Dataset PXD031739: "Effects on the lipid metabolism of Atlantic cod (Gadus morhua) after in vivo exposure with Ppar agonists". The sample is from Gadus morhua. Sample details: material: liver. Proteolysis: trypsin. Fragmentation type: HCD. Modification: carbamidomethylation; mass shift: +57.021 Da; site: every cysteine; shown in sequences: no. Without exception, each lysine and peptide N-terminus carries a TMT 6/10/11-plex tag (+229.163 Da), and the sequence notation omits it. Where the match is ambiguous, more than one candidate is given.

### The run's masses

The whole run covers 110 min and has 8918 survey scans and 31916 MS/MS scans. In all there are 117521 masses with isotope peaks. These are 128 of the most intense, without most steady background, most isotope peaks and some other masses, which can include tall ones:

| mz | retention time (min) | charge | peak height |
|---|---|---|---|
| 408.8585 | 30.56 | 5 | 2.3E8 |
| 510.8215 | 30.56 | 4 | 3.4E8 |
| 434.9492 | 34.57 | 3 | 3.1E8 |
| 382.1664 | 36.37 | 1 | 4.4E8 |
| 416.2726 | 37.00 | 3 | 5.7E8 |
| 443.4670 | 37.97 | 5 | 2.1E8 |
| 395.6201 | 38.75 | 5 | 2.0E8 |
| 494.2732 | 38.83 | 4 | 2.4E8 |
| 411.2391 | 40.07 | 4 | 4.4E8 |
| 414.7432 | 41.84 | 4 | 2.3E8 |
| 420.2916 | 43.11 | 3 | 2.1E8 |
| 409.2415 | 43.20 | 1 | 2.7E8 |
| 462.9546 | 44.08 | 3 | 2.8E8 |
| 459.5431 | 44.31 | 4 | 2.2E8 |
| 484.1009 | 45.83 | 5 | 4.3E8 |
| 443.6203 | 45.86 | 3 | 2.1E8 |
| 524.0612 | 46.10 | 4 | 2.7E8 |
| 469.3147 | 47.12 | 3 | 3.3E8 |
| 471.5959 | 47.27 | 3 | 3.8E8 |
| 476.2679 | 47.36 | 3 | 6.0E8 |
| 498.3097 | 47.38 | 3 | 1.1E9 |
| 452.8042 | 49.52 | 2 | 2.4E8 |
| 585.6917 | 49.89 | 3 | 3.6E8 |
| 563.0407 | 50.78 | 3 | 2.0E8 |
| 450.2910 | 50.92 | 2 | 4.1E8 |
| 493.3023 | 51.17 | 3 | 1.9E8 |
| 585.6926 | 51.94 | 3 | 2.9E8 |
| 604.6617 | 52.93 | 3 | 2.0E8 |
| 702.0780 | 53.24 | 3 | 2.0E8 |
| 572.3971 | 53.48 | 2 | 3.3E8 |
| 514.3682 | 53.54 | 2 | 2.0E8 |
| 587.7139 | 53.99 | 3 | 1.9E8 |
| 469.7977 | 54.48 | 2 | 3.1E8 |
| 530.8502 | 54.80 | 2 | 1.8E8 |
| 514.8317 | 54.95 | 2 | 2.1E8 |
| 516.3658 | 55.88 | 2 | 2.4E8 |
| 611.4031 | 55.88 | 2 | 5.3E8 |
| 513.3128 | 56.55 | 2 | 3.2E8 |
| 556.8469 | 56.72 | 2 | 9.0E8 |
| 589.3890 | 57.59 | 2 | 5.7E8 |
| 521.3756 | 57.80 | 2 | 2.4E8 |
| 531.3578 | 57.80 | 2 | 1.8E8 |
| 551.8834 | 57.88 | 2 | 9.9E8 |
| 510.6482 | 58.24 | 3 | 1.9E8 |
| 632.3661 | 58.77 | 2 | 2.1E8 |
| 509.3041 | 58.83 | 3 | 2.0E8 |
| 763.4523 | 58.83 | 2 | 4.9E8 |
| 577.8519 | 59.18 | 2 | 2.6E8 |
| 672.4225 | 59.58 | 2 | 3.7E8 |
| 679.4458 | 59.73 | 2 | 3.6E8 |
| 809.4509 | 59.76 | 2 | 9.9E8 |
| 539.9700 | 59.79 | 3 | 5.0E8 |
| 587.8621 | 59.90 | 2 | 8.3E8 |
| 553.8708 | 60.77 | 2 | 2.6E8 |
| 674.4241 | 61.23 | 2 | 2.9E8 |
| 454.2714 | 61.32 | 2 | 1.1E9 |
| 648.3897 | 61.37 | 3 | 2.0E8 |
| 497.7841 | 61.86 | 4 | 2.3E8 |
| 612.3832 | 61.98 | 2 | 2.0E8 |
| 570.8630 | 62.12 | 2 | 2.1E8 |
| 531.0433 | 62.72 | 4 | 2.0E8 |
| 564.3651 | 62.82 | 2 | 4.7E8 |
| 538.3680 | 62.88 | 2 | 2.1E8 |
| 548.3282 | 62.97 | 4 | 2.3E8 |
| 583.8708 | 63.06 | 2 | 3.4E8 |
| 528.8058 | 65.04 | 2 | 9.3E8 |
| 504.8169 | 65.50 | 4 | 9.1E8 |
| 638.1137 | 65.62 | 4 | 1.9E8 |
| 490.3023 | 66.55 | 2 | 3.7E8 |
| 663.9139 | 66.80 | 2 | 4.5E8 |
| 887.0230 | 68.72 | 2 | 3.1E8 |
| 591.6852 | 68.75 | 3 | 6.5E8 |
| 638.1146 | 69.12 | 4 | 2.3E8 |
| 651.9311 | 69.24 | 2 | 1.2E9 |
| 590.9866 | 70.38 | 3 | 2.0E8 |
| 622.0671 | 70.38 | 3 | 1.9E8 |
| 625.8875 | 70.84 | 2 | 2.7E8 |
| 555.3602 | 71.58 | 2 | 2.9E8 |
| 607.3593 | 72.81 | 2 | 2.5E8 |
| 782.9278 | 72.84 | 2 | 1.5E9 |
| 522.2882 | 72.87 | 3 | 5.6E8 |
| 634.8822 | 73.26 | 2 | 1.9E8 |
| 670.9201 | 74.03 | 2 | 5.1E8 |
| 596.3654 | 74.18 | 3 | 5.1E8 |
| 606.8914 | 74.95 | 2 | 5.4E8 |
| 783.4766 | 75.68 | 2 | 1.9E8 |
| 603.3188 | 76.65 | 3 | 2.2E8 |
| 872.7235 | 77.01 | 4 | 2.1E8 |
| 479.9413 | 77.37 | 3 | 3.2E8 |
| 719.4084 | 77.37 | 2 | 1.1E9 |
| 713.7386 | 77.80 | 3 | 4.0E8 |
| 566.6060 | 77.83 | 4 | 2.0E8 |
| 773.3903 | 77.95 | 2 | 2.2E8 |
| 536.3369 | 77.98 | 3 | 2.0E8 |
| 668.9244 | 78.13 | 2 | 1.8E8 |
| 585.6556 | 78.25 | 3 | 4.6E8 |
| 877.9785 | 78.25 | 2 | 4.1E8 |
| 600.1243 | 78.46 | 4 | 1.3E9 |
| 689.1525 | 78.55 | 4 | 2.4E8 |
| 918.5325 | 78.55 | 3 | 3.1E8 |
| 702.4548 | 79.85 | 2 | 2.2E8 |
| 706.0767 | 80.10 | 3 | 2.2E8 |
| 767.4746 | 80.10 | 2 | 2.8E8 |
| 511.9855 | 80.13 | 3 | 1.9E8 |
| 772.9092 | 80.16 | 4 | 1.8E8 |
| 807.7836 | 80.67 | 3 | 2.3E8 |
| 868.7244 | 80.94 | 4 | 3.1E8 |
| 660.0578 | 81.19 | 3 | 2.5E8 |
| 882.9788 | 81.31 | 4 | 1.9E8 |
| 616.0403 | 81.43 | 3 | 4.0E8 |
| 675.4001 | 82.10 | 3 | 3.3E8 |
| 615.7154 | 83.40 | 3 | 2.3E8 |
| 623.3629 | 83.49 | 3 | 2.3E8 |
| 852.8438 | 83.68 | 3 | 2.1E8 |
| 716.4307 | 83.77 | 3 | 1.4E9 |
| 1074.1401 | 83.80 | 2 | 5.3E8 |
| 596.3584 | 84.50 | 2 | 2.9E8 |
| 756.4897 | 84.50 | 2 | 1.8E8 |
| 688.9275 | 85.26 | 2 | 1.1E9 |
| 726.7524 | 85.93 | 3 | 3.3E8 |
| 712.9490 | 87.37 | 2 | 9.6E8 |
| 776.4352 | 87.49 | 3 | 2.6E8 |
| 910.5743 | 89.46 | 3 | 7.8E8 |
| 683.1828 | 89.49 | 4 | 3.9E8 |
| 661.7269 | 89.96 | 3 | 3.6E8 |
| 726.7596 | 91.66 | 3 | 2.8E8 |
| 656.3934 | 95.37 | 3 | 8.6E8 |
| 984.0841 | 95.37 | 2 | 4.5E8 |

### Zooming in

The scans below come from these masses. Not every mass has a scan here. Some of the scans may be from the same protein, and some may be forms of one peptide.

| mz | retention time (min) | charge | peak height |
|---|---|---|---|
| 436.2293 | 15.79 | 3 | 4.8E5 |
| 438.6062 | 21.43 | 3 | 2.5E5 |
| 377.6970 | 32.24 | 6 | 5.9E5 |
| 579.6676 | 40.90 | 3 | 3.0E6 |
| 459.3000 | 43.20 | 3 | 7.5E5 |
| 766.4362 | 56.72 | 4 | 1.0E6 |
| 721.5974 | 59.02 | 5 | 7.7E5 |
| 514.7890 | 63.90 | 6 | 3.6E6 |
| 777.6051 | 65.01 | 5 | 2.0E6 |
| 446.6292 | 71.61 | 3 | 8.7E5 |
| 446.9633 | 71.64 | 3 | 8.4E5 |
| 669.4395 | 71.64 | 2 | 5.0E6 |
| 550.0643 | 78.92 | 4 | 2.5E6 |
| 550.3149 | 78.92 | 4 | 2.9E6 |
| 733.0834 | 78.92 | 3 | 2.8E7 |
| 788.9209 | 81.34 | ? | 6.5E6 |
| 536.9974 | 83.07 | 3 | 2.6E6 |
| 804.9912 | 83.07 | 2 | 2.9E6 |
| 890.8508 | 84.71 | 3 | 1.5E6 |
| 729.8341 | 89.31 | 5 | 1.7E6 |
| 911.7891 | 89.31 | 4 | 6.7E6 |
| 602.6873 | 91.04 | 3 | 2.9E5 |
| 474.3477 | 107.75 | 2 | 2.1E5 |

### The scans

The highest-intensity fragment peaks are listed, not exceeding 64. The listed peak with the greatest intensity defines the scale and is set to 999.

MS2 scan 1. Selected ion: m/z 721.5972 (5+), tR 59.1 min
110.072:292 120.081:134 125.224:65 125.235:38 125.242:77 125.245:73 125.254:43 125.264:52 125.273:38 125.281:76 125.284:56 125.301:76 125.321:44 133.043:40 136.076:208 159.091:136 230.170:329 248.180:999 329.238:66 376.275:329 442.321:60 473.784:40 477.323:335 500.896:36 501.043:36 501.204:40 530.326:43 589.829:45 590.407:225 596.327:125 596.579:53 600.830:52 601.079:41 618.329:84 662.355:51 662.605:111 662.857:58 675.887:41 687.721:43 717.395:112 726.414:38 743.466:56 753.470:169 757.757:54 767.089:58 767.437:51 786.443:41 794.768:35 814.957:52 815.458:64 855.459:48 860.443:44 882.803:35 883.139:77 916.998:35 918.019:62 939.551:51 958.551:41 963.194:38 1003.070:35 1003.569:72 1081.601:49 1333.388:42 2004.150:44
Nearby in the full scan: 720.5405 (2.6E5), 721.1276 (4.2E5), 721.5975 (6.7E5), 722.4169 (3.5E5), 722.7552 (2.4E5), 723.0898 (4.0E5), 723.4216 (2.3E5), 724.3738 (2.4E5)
Putative peptide: no reliable match

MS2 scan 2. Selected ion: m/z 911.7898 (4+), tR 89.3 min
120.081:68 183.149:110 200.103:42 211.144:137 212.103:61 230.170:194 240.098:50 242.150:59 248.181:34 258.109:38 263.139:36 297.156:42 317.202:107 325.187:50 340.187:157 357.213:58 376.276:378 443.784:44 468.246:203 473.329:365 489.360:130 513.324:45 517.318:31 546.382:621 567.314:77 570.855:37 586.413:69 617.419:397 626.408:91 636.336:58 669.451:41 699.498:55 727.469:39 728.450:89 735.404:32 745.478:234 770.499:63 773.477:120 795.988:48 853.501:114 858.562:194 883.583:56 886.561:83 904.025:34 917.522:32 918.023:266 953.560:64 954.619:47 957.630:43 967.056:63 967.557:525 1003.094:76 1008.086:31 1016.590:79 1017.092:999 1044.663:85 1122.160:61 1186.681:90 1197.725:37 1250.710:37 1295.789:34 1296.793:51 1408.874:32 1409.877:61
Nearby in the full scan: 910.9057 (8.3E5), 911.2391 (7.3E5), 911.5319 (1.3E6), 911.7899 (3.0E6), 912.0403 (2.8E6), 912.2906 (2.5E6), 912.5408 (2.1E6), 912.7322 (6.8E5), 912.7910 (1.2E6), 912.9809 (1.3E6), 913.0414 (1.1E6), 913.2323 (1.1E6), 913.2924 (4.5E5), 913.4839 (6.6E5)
Putative peptide: SPVLFIFAEKDEVVPLEQVSVLQAGLK isolated at M+1 [very high]
Matched peaks: immonium F (120.081), internal-PL-28 (183.149), internal-QA (200.103), internal-PL (211.144), cleaved tag (230.170), internal-EQ-18 (240.098), internal-LQ (242.150), internal-EQ (258.109), b1 (317.202), internal-PLE (340.187), y1 (376.276), internal-PLEQ (468.246), y2 (489.360), b3 (513.324), y3 (546.382), internal-PLEQV (567.314), y4 (617.419), b4 (626.408), y5-17 (728.450), y5 (745.478), b5 (773.477), b10(2+) (795.988), b11(2+) (853.501), y6 (858.562), b6 (886.561), b12(2+) (918.023), y7 (957.630), b13(2+) (967.557), b14-18(2+) (1008.086), b14(2+) (1017.092), y8 (1044.663), b16(2+) (1122.160), b17(2+) (1186.681), b18(2+) (1250.710)

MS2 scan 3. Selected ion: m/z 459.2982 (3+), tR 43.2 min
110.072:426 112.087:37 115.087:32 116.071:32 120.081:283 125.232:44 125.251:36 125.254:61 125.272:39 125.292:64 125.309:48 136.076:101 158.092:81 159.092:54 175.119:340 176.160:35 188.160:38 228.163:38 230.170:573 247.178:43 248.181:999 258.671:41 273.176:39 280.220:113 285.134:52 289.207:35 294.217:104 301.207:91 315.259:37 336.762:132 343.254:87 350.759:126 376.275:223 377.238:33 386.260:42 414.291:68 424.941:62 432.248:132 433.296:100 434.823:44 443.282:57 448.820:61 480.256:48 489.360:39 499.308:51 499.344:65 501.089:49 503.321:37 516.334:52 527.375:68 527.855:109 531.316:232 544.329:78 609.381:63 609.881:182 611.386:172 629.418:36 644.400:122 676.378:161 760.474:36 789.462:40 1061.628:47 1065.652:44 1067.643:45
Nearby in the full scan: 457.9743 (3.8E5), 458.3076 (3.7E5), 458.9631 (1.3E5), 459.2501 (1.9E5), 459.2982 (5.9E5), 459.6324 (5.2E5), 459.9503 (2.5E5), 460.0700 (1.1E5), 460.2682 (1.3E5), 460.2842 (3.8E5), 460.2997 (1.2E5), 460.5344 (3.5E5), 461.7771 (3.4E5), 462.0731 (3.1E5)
Putative peptide: KLPVTGFR [very high]
Matched peaks: immonium R-17 (112.087), immonium F (120.081), y1-17 (158.092), y1 (175.119), cleaved tag (230.170), b1(2+) (294.217), b2(2+) (350.759), b4(2+) (448.820), y4 (480.256), b5(2+) (499.344), b6(2+) (527.855), y6 (676.378), y7 (789.462)

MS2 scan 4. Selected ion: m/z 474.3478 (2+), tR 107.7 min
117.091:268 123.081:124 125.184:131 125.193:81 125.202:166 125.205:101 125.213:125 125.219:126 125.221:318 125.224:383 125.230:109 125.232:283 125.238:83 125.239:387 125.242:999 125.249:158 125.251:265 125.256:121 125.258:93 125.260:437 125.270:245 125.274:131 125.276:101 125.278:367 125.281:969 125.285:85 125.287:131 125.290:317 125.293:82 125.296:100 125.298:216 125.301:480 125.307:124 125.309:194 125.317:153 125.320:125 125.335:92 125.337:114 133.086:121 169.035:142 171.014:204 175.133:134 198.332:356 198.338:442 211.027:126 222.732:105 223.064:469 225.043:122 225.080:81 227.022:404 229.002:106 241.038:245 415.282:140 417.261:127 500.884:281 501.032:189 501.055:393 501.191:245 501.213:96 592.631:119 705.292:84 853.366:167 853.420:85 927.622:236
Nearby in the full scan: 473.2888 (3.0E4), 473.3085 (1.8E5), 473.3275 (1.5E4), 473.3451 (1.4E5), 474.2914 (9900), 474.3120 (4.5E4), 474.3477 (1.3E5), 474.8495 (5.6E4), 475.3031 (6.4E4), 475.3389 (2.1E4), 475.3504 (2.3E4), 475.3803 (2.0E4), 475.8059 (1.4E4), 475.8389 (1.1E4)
Putative peptide: no confident match

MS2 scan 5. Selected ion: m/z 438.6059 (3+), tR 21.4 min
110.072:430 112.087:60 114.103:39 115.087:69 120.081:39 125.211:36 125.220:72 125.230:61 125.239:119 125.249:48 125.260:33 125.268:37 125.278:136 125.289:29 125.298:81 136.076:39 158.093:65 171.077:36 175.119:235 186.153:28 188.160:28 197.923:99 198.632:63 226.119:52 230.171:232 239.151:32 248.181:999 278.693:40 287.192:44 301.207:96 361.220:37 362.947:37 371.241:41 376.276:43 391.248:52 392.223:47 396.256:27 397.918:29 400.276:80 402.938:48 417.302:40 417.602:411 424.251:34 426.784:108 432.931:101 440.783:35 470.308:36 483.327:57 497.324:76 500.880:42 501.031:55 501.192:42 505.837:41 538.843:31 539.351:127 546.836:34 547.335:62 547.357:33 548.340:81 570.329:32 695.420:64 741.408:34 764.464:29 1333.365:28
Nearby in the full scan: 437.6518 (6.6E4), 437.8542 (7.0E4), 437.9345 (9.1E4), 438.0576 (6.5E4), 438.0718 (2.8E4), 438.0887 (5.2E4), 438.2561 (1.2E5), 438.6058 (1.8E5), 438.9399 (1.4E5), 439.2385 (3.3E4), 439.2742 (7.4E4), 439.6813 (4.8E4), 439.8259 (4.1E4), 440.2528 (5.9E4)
Putative peptide: no peptide assigned

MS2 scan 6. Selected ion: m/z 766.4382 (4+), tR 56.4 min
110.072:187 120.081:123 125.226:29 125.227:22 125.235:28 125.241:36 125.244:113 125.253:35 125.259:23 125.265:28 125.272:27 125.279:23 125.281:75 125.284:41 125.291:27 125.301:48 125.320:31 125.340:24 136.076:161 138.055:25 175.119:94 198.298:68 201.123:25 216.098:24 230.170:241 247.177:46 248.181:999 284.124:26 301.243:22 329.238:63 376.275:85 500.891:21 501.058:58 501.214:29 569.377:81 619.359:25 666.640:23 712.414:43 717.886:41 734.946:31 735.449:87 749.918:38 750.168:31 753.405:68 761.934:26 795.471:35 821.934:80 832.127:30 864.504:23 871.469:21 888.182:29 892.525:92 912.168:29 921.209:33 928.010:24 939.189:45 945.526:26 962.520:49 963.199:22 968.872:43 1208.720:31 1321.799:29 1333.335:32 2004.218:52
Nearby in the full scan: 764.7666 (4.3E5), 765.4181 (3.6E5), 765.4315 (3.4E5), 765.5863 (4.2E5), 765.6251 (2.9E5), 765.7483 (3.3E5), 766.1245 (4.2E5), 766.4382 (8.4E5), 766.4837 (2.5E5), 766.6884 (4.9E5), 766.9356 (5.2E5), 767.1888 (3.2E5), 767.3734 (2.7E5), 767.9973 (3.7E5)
Putative peptide: no confident match

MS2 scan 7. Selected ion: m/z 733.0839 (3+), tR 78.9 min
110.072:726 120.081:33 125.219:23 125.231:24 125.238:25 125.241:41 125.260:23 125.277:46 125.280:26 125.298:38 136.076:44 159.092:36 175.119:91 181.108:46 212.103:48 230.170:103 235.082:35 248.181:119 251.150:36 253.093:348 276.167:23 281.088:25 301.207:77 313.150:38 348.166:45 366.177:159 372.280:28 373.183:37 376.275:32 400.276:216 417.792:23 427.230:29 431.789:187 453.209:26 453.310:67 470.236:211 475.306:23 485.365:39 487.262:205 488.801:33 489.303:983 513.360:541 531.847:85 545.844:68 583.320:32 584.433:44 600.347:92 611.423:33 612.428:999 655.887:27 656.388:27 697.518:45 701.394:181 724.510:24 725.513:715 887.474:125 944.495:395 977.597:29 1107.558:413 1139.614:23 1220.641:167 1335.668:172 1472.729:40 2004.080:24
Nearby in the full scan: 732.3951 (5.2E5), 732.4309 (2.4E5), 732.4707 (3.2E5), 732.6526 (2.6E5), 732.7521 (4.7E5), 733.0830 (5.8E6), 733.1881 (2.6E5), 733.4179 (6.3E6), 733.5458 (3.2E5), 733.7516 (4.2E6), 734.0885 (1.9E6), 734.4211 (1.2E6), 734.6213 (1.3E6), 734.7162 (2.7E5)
Putative peptide: AVIVIHDIYGWTLPNTR [very high]
Matched peaks: immonium H (110.072), immonium Y (136.076), immonium W (159.092), y1 (175.119), internal-PN (212.103), cleaved tag (230.170), internal-IH (251.150), internal-HD (253.093), y2 (276.167), b1 (301.207), internal-PNT (313.150), internal-IHD (366.177), a2 (372.280), y3-17 (373.183), b2 (400.276), b6(2+) (431.789), y4-17 (470.236), a3 (485.365), y4 (487.262), b7(2+) (489.303), b3 (513.360), b8(2+) (545.844), y5-17 (583.320), a4 (584.433), y5 (600.347), b4 (612.428), b10(2+) (655.887), b10(2+) 13C (656.388), a5 (697.518), y6 (701.394), b5 (725.513), y7 (887.474), y8 (944.495), b7 (977.597), y9 (1107.558), y10 (1220.641), y11 (1335.668), y12 (1472.729)

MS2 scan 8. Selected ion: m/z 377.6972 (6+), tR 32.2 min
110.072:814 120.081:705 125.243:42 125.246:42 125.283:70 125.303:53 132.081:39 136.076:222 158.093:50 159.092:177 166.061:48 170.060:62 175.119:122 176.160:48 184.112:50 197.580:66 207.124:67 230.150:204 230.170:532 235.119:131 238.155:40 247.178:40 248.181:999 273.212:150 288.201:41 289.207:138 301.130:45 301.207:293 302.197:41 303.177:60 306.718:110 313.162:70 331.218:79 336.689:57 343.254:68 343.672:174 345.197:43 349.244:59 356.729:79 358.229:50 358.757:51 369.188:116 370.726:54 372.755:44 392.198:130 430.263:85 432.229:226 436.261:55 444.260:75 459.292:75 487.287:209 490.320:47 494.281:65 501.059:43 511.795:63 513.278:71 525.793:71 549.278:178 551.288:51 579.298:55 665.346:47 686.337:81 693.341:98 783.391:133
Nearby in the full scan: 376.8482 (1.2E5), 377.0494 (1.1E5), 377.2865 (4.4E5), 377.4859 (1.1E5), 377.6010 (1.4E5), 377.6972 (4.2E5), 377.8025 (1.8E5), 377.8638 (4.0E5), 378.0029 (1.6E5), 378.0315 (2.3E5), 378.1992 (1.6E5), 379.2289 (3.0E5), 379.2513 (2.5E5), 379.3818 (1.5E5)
Putative peptide: no peptide assigned

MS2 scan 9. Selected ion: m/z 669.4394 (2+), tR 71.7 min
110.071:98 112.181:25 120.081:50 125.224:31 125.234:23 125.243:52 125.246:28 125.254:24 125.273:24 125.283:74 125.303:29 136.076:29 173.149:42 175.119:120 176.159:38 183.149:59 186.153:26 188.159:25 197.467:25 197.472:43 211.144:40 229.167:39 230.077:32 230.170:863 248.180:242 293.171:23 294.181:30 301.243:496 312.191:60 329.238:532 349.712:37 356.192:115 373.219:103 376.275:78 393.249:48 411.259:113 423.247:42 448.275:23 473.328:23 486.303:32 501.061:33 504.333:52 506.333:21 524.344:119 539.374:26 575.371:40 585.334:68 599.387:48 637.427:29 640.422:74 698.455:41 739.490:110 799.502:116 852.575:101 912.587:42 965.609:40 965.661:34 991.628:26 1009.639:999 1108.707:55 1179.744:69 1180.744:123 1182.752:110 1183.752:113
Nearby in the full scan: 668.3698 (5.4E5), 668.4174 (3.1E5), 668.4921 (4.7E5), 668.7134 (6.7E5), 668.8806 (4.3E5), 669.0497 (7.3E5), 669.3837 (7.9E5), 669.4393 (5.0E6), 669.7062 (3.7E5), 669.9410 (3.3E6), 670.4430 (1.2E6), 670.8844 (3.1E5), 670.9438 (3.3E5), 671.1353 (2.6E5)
Putative peptide: VPITVIIPTR [very high]
Matched peaks: y1 (175.119), internal-PI-28 (183.149), internal-PI (211.144), cleaved tag (230.170), internal-PIT-18 (294.181), a1 (301.243), internal-PIT (312.191), b1 (329.238), y3-17 (356.192), y3 (373.219), internal-PITV (411.259), y4 (486.303), internal-PITVI (524.344), b3 (539.374), y5 (599.387), internal-PITVII (637.427), b4 (640.422), y6 (698.455), b5 (739.490), y7 (799.502), b6 (852.575), y8 (912.587), b7 (965.661), y9-18 (991.628), y9 (1009.639)

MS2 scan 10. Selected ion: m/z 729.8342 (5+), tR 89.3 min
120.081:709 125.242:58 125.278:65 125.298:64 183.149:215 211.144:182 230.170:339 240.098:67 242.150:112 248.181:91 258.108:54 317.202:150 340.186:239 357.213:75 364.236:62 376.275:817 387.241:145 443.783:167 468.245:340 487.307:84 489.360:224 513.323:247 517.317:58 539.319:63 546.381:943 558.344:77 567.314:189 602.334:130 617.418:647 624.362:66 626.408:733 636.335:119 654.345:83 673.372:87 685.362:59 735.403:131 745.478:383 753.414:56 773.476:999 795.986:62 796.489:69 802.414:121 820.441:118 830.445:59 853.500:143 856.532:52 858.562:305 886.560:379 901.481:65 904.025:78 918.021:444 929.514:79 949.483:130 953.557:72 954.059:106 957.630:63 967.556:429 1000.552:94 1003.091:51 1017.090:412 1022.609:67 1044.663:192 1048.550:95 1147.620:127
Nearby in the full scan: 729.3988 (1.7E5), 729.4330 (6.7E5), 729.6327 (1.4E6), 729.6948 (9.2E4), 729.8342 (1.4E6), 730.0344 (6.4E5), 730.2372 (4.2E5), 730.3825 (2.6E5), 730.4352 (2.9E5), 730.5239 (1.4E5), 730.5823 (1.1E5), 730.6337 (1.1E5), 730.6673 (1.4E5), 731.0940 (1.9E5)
Putative peptide: SPVLFIFAEKDEVVPLEQVSVLQAGLK isolated at M+2 [very high]
Matched peaks: immonium F (120.081), internal-PL-28 (183.149), internal-PL (211.144), cleaved tag (230.170), internal-EQ-18 (240.098), internal-LQ (242.150), internal-EQ (258.108), b1 (317.202), internal-PLE (340.186), y1 (376.275), internal-PLEQ (468.245), internal-EK (487.307), y2 (489.360), b3 (513.323), y3 (546.381), internal-AEK (558.344), internal-PLEQV (567.314), internal-EKD (602.334), y4 (617.418), b4 (626.408), internal-PLEQVS (654.345), internal-AEKD (673.372), y5 (745.478), b5 (773.476), b10(2+) (795.986), b10(2+) 13C (796.489), b11(2+) (853.500), y6 (858.562), b6 (886.560), b12(2+) (918.021), y7 (957.630), b13(2+) (967.556), b14(2+) (1017.090), y8 (1044.663)

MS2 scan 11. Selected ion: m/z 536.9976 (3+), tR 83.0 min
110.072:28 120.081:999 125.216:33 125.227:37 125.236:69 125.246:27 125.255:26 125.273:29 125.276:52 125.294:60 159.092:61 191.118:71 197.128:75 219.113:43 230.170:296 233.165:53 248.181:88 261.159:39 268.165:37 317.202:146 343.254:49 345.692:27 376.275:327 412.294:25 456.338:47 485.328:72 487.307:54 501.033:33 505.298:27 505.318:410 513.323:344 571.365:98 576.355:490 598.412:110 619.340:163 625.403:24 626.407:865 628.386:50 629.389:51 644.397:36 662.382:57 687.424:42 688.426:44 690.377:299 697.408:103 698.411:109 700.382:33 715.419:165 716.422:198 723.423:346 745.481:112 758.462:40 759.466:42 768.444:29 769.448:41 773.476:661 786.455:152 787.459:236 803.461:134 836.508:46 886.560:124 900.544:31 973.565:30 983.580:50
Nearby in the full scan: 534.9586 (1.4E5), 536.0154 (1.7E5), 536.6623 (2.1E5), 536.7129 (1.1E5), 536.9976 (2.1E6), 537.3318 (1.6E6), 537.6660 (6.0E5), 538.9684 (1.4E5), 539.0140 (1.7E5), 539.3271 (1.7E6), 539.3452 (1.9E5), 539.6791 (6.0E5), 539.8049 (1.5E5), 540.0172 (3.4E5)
Putative peptide: SPVLFIFAEK [very high]
Matched peaks: immonium F (120.081), internal-FA-28 (191.118), internal-PV (197.128), internal-FA (219.113), cleaved tag (230.170), internal-LF-28 (233.165), internal-LF (261.159), b1 (317.202), y1 (376.275), a3 (485.328), y2-18 (487.307), y2 (505.318), b3 (513.323), y3 (576.355), a4 (598.412), b4 (626.407), y4 (723.423), a5 (745.481), b5 (773.476), y5 (836.508), b6 (886.560), y6 (983.580)

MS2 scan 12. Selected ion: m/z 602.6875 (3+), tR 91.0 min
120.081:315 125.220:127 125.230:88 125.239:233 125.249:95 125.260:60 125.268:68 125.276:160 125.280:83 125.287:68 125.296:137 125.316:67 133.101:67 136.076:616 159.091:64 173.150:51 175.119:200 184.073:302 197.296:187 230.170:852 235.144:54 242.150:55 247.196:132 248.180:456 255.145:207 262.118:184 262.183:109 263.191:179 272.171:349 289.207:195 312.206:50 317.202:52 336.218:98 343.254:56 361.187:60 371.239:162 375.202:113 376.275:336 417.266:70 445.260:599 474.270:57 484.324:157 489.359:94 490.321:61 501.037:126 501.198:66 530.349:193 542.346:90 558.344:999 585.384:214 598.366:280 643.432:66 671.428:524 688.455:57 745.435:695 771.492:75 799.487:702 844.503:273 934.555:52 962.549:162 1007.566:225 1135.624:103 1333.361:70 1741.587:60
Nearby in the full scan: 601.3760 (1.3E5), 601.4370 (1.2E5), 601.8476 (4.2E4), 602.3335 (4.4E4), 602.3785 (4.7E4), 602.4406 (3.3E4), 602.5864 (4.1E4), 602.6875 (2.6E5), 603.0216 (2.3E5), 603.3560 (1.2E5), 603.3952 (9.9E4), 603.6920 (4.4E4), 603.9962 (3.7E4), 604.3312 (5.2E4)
Putative peptide: SQLLQYVFNLVPR [very high]
Matched peaks: immonium F (120.081), immonium Y (136.076), y1 (175.119), cleaved tag (230.170), internal-QL (242.150), y2-17 (255.145), internal-FN (262.118), y2 (272.171), a1 (289.207), b1 (317.202), internal-VFN (361.187), y3 (371.239), internal-FNL (375.202), a2 (417.266), b2 (445.260), internal-VFNL (474.270), y4 (484.324), a3 (530.349), b3 (558.344), y5 (598.366), a4 (643.432), b4 (671.428), y6 (745.435), a5 (771.492), b5 (799.487), y7 (844.503), a6 (934.555), b6 (962.549), y8 (1007.566), y9 (1135.624)

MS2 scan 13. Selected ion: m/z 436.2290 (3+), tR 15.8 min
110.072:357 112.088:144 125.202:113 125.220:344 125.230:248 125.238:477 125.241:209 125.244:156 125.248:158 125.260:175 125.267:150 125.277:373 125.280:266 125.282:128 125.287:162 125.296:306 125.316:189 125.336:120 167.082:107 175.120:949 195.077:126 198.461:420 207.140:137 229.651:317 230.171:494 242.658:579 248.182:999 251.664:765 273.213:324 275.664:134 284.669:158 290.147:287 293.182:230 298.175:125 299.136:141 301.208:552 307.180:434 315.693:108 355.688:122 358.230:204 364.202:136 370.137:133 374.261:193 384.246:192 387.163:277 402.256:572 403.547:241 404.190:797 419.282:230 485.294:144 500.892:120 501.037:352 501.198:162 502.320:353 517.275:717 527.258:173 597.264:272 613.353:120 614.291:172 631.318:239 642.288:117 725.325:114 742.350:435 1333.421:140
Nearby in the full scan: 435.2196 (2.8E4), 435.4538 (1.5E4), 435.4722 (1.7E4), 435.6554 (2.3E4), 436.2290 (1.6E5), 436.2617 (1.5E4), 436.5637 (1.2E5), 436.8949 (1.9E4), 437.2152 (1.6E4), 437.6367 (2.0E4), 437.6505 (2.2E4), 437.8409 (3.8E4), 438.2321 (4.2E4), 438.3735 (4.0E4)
Putative peptide: no peptide assigned

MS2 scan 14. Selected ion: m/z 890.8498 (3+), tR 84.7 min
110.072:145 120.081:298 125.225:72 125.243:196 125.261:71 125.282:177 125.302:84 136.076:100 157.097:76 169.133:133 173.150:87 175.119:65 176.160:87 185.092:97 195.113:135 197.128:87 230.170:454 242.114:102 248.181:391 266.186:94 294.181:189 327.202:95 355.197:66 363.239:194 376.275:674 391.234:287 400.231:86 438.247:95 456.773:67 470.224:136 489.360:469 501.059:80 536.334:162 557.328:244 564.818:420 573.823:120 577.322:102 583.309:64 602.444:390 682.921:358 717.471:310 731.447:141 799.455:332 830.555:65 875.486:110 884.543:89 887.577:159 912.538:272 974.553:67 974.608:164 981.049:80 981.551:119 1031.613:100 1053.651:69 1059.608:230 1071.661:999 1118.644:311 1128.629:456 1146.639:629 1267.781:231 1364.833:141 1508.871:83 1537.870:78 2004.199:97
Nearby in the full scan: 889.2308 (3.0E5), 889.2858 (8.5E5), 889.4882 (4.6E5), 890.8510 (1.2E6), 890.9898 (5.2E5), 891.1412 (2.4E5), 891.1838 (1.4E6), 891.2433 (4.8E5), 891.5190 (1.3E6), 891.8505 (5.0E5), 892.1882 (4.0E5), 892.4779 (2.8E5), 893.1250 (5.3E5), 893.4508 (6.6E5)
Putative peptide: not identified

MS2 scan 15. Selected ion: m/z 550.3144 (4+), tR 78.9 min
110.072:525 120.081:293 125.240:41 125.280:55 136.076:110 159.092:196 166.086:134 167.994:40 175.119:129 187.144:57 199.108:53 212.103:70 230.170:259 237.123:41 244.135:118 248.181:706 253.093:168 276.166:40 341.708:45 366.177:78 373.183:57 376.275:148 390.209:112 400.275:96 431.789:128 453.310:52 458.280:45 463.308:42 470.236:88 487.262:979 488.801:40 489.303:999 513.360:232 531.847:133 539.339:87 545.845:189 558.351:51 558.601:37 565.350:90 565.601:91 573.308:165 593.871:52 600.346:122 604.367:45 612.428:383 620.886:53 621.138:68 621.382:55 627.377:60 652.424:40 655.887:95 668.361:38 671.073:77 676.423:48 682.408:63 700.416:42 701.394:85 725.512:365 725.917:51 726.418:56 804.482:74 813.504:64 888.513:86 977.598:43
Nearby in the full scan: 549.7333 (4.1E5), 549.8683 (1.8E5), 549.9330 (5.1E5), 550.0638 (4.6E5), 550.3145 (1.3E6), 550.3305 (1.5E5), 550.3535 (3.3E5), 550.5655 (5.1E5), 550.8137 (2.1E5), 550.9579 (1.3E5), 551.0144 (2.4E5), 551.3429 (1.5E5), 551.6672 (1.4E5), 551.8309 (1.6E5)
Putative peptide: AVIVIHDIYGWTLPNTR isolated at M+1 [very high]
Matched peaks: immonium H (110.072), immonium Y (136.076), immonium W (159.092), y1 (175.119), internal-PN (212.103), cleaved tag (230.170), y4(2+) (244.135), internal-HD (253.093), y2 (276.166), internal-IHD (366.177), y3-17 (373.183), y3 (390.209), b2 (400.275), b6(2+) (431.789), y4-17 (470.236), y4 (487.262), b7(2+) (489.303), b3 (513.360), b8(2+) (545.845), y5 (600.346), b4 (612.428), b9(2+) (627.377), b10(2+) (655.887), y6 (701.394), b5 (725.512), b7 (977.598)

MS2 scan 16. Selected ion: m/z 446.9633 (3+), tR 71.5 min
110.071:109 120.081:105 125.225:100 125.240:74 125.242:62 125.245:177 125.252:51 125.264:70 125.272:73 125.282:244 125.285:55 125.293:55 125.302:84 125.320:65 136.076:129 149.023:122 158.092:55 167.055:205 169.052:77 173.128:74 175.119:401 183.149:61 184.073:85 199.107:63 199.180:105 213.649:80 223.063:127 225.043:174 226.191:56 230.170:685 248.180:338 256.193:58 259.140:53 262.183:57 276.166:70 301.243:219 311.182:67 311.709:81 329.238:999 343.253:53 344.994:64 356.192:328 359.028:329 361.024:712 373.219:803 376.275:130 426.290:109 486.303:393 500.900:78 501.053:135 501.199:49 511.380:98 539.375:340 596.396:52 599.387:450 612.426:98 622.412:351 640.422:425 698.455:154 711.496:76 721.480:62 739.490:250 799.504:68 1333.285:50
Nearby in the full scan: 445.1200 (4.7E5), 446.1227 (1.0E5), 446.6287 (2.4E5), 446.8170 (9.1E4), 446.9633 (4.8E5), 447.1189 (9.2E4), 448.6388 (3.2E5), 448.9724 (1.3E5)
Putative peptide: VPITVIIPTR isolated at M+1 [very high]
Matched peaks: y1-17 (158.092), y1 (175.119), internal-PT (199.107), cleaved tag (230.170), y2-17 (259.140), y2 (276.166), a1 (301.243), b1 (329.238), y3-17 (356.192), y3 (373.219), b2 (426.290), y4 (486.303), a3 (511.380), b3 (539.375), y5 (599.387), a4 (612.426), b4-18 (622.412), b4 (640.422), y6 (698.455), a5 (711.496), b5-18 (721.480), b5 (739.490), y7 (799.504)

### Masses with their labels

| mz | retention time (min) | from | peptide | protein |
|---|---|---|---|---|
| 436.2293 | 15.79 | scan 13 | not assigned | - |
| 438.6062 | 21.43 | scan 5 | not assigned | - |
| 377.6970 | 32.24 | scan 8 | not assigned | - |
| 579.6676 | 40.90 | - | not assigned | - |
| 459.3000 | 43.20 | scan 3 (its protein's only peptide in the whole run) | KLPVTGFR | TOP2B (rests on one peptide) |
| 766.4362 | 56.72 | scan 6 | not assigned | - |
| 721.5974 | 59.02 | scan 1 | not assigned | - |
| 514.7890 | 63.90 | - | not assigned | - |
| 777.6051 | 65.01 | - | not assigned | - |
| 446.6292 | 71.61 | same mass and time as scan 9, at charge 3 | VPITVIIPTR | tpp2 |
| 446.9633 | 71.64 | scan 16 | VPITVIIPTR isolated at M+1 | tpp2 |
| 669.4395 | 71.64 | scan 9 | VPITVIIPTR | tpp2 |
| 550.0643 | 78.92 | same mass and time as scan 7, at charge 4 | AVIVIHDIYGWTLPNTR | cmbl |
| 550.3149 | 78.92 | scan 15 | AVIVIHDIYGWTLPNTR isolated at M+1 | cmbl |
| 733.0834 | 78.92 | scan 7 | AVIVIHDIYGWTLPNTR | cmbl |
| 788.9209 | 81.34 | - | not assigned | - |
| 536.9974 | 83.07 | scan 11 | SPVLFIFAEK | cmbl |
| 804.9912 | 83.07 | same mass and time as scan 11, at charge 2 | SPVLFIFAEK | cmbl |
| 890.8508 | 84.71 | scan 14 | not assigned | - |
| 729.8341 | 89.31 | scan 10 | SPVLFIFAEKDEVVPLEQVSVLQAGLK isolated at M+2 | cmbl |
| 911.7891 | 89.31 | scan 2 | SPVLFIFAEKDEVVPLEQVSVLQAGLK isolated at M+1 | cmbl |
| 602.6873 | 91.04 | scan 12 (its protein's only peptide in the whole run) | SQLLQYVFNLVPR | MCM4 (rests on one peptide) |
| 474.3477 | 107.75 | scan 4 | not assigned | - |

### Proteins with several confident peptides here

- Scans 2, 7, 10, 11 and 15: 3 peptides of Carboxymethylenebutenolidase homolog (cmbl, A0A8C4ZFG8). These scans cover residues 44-60 and 169-195 of its 245 residues.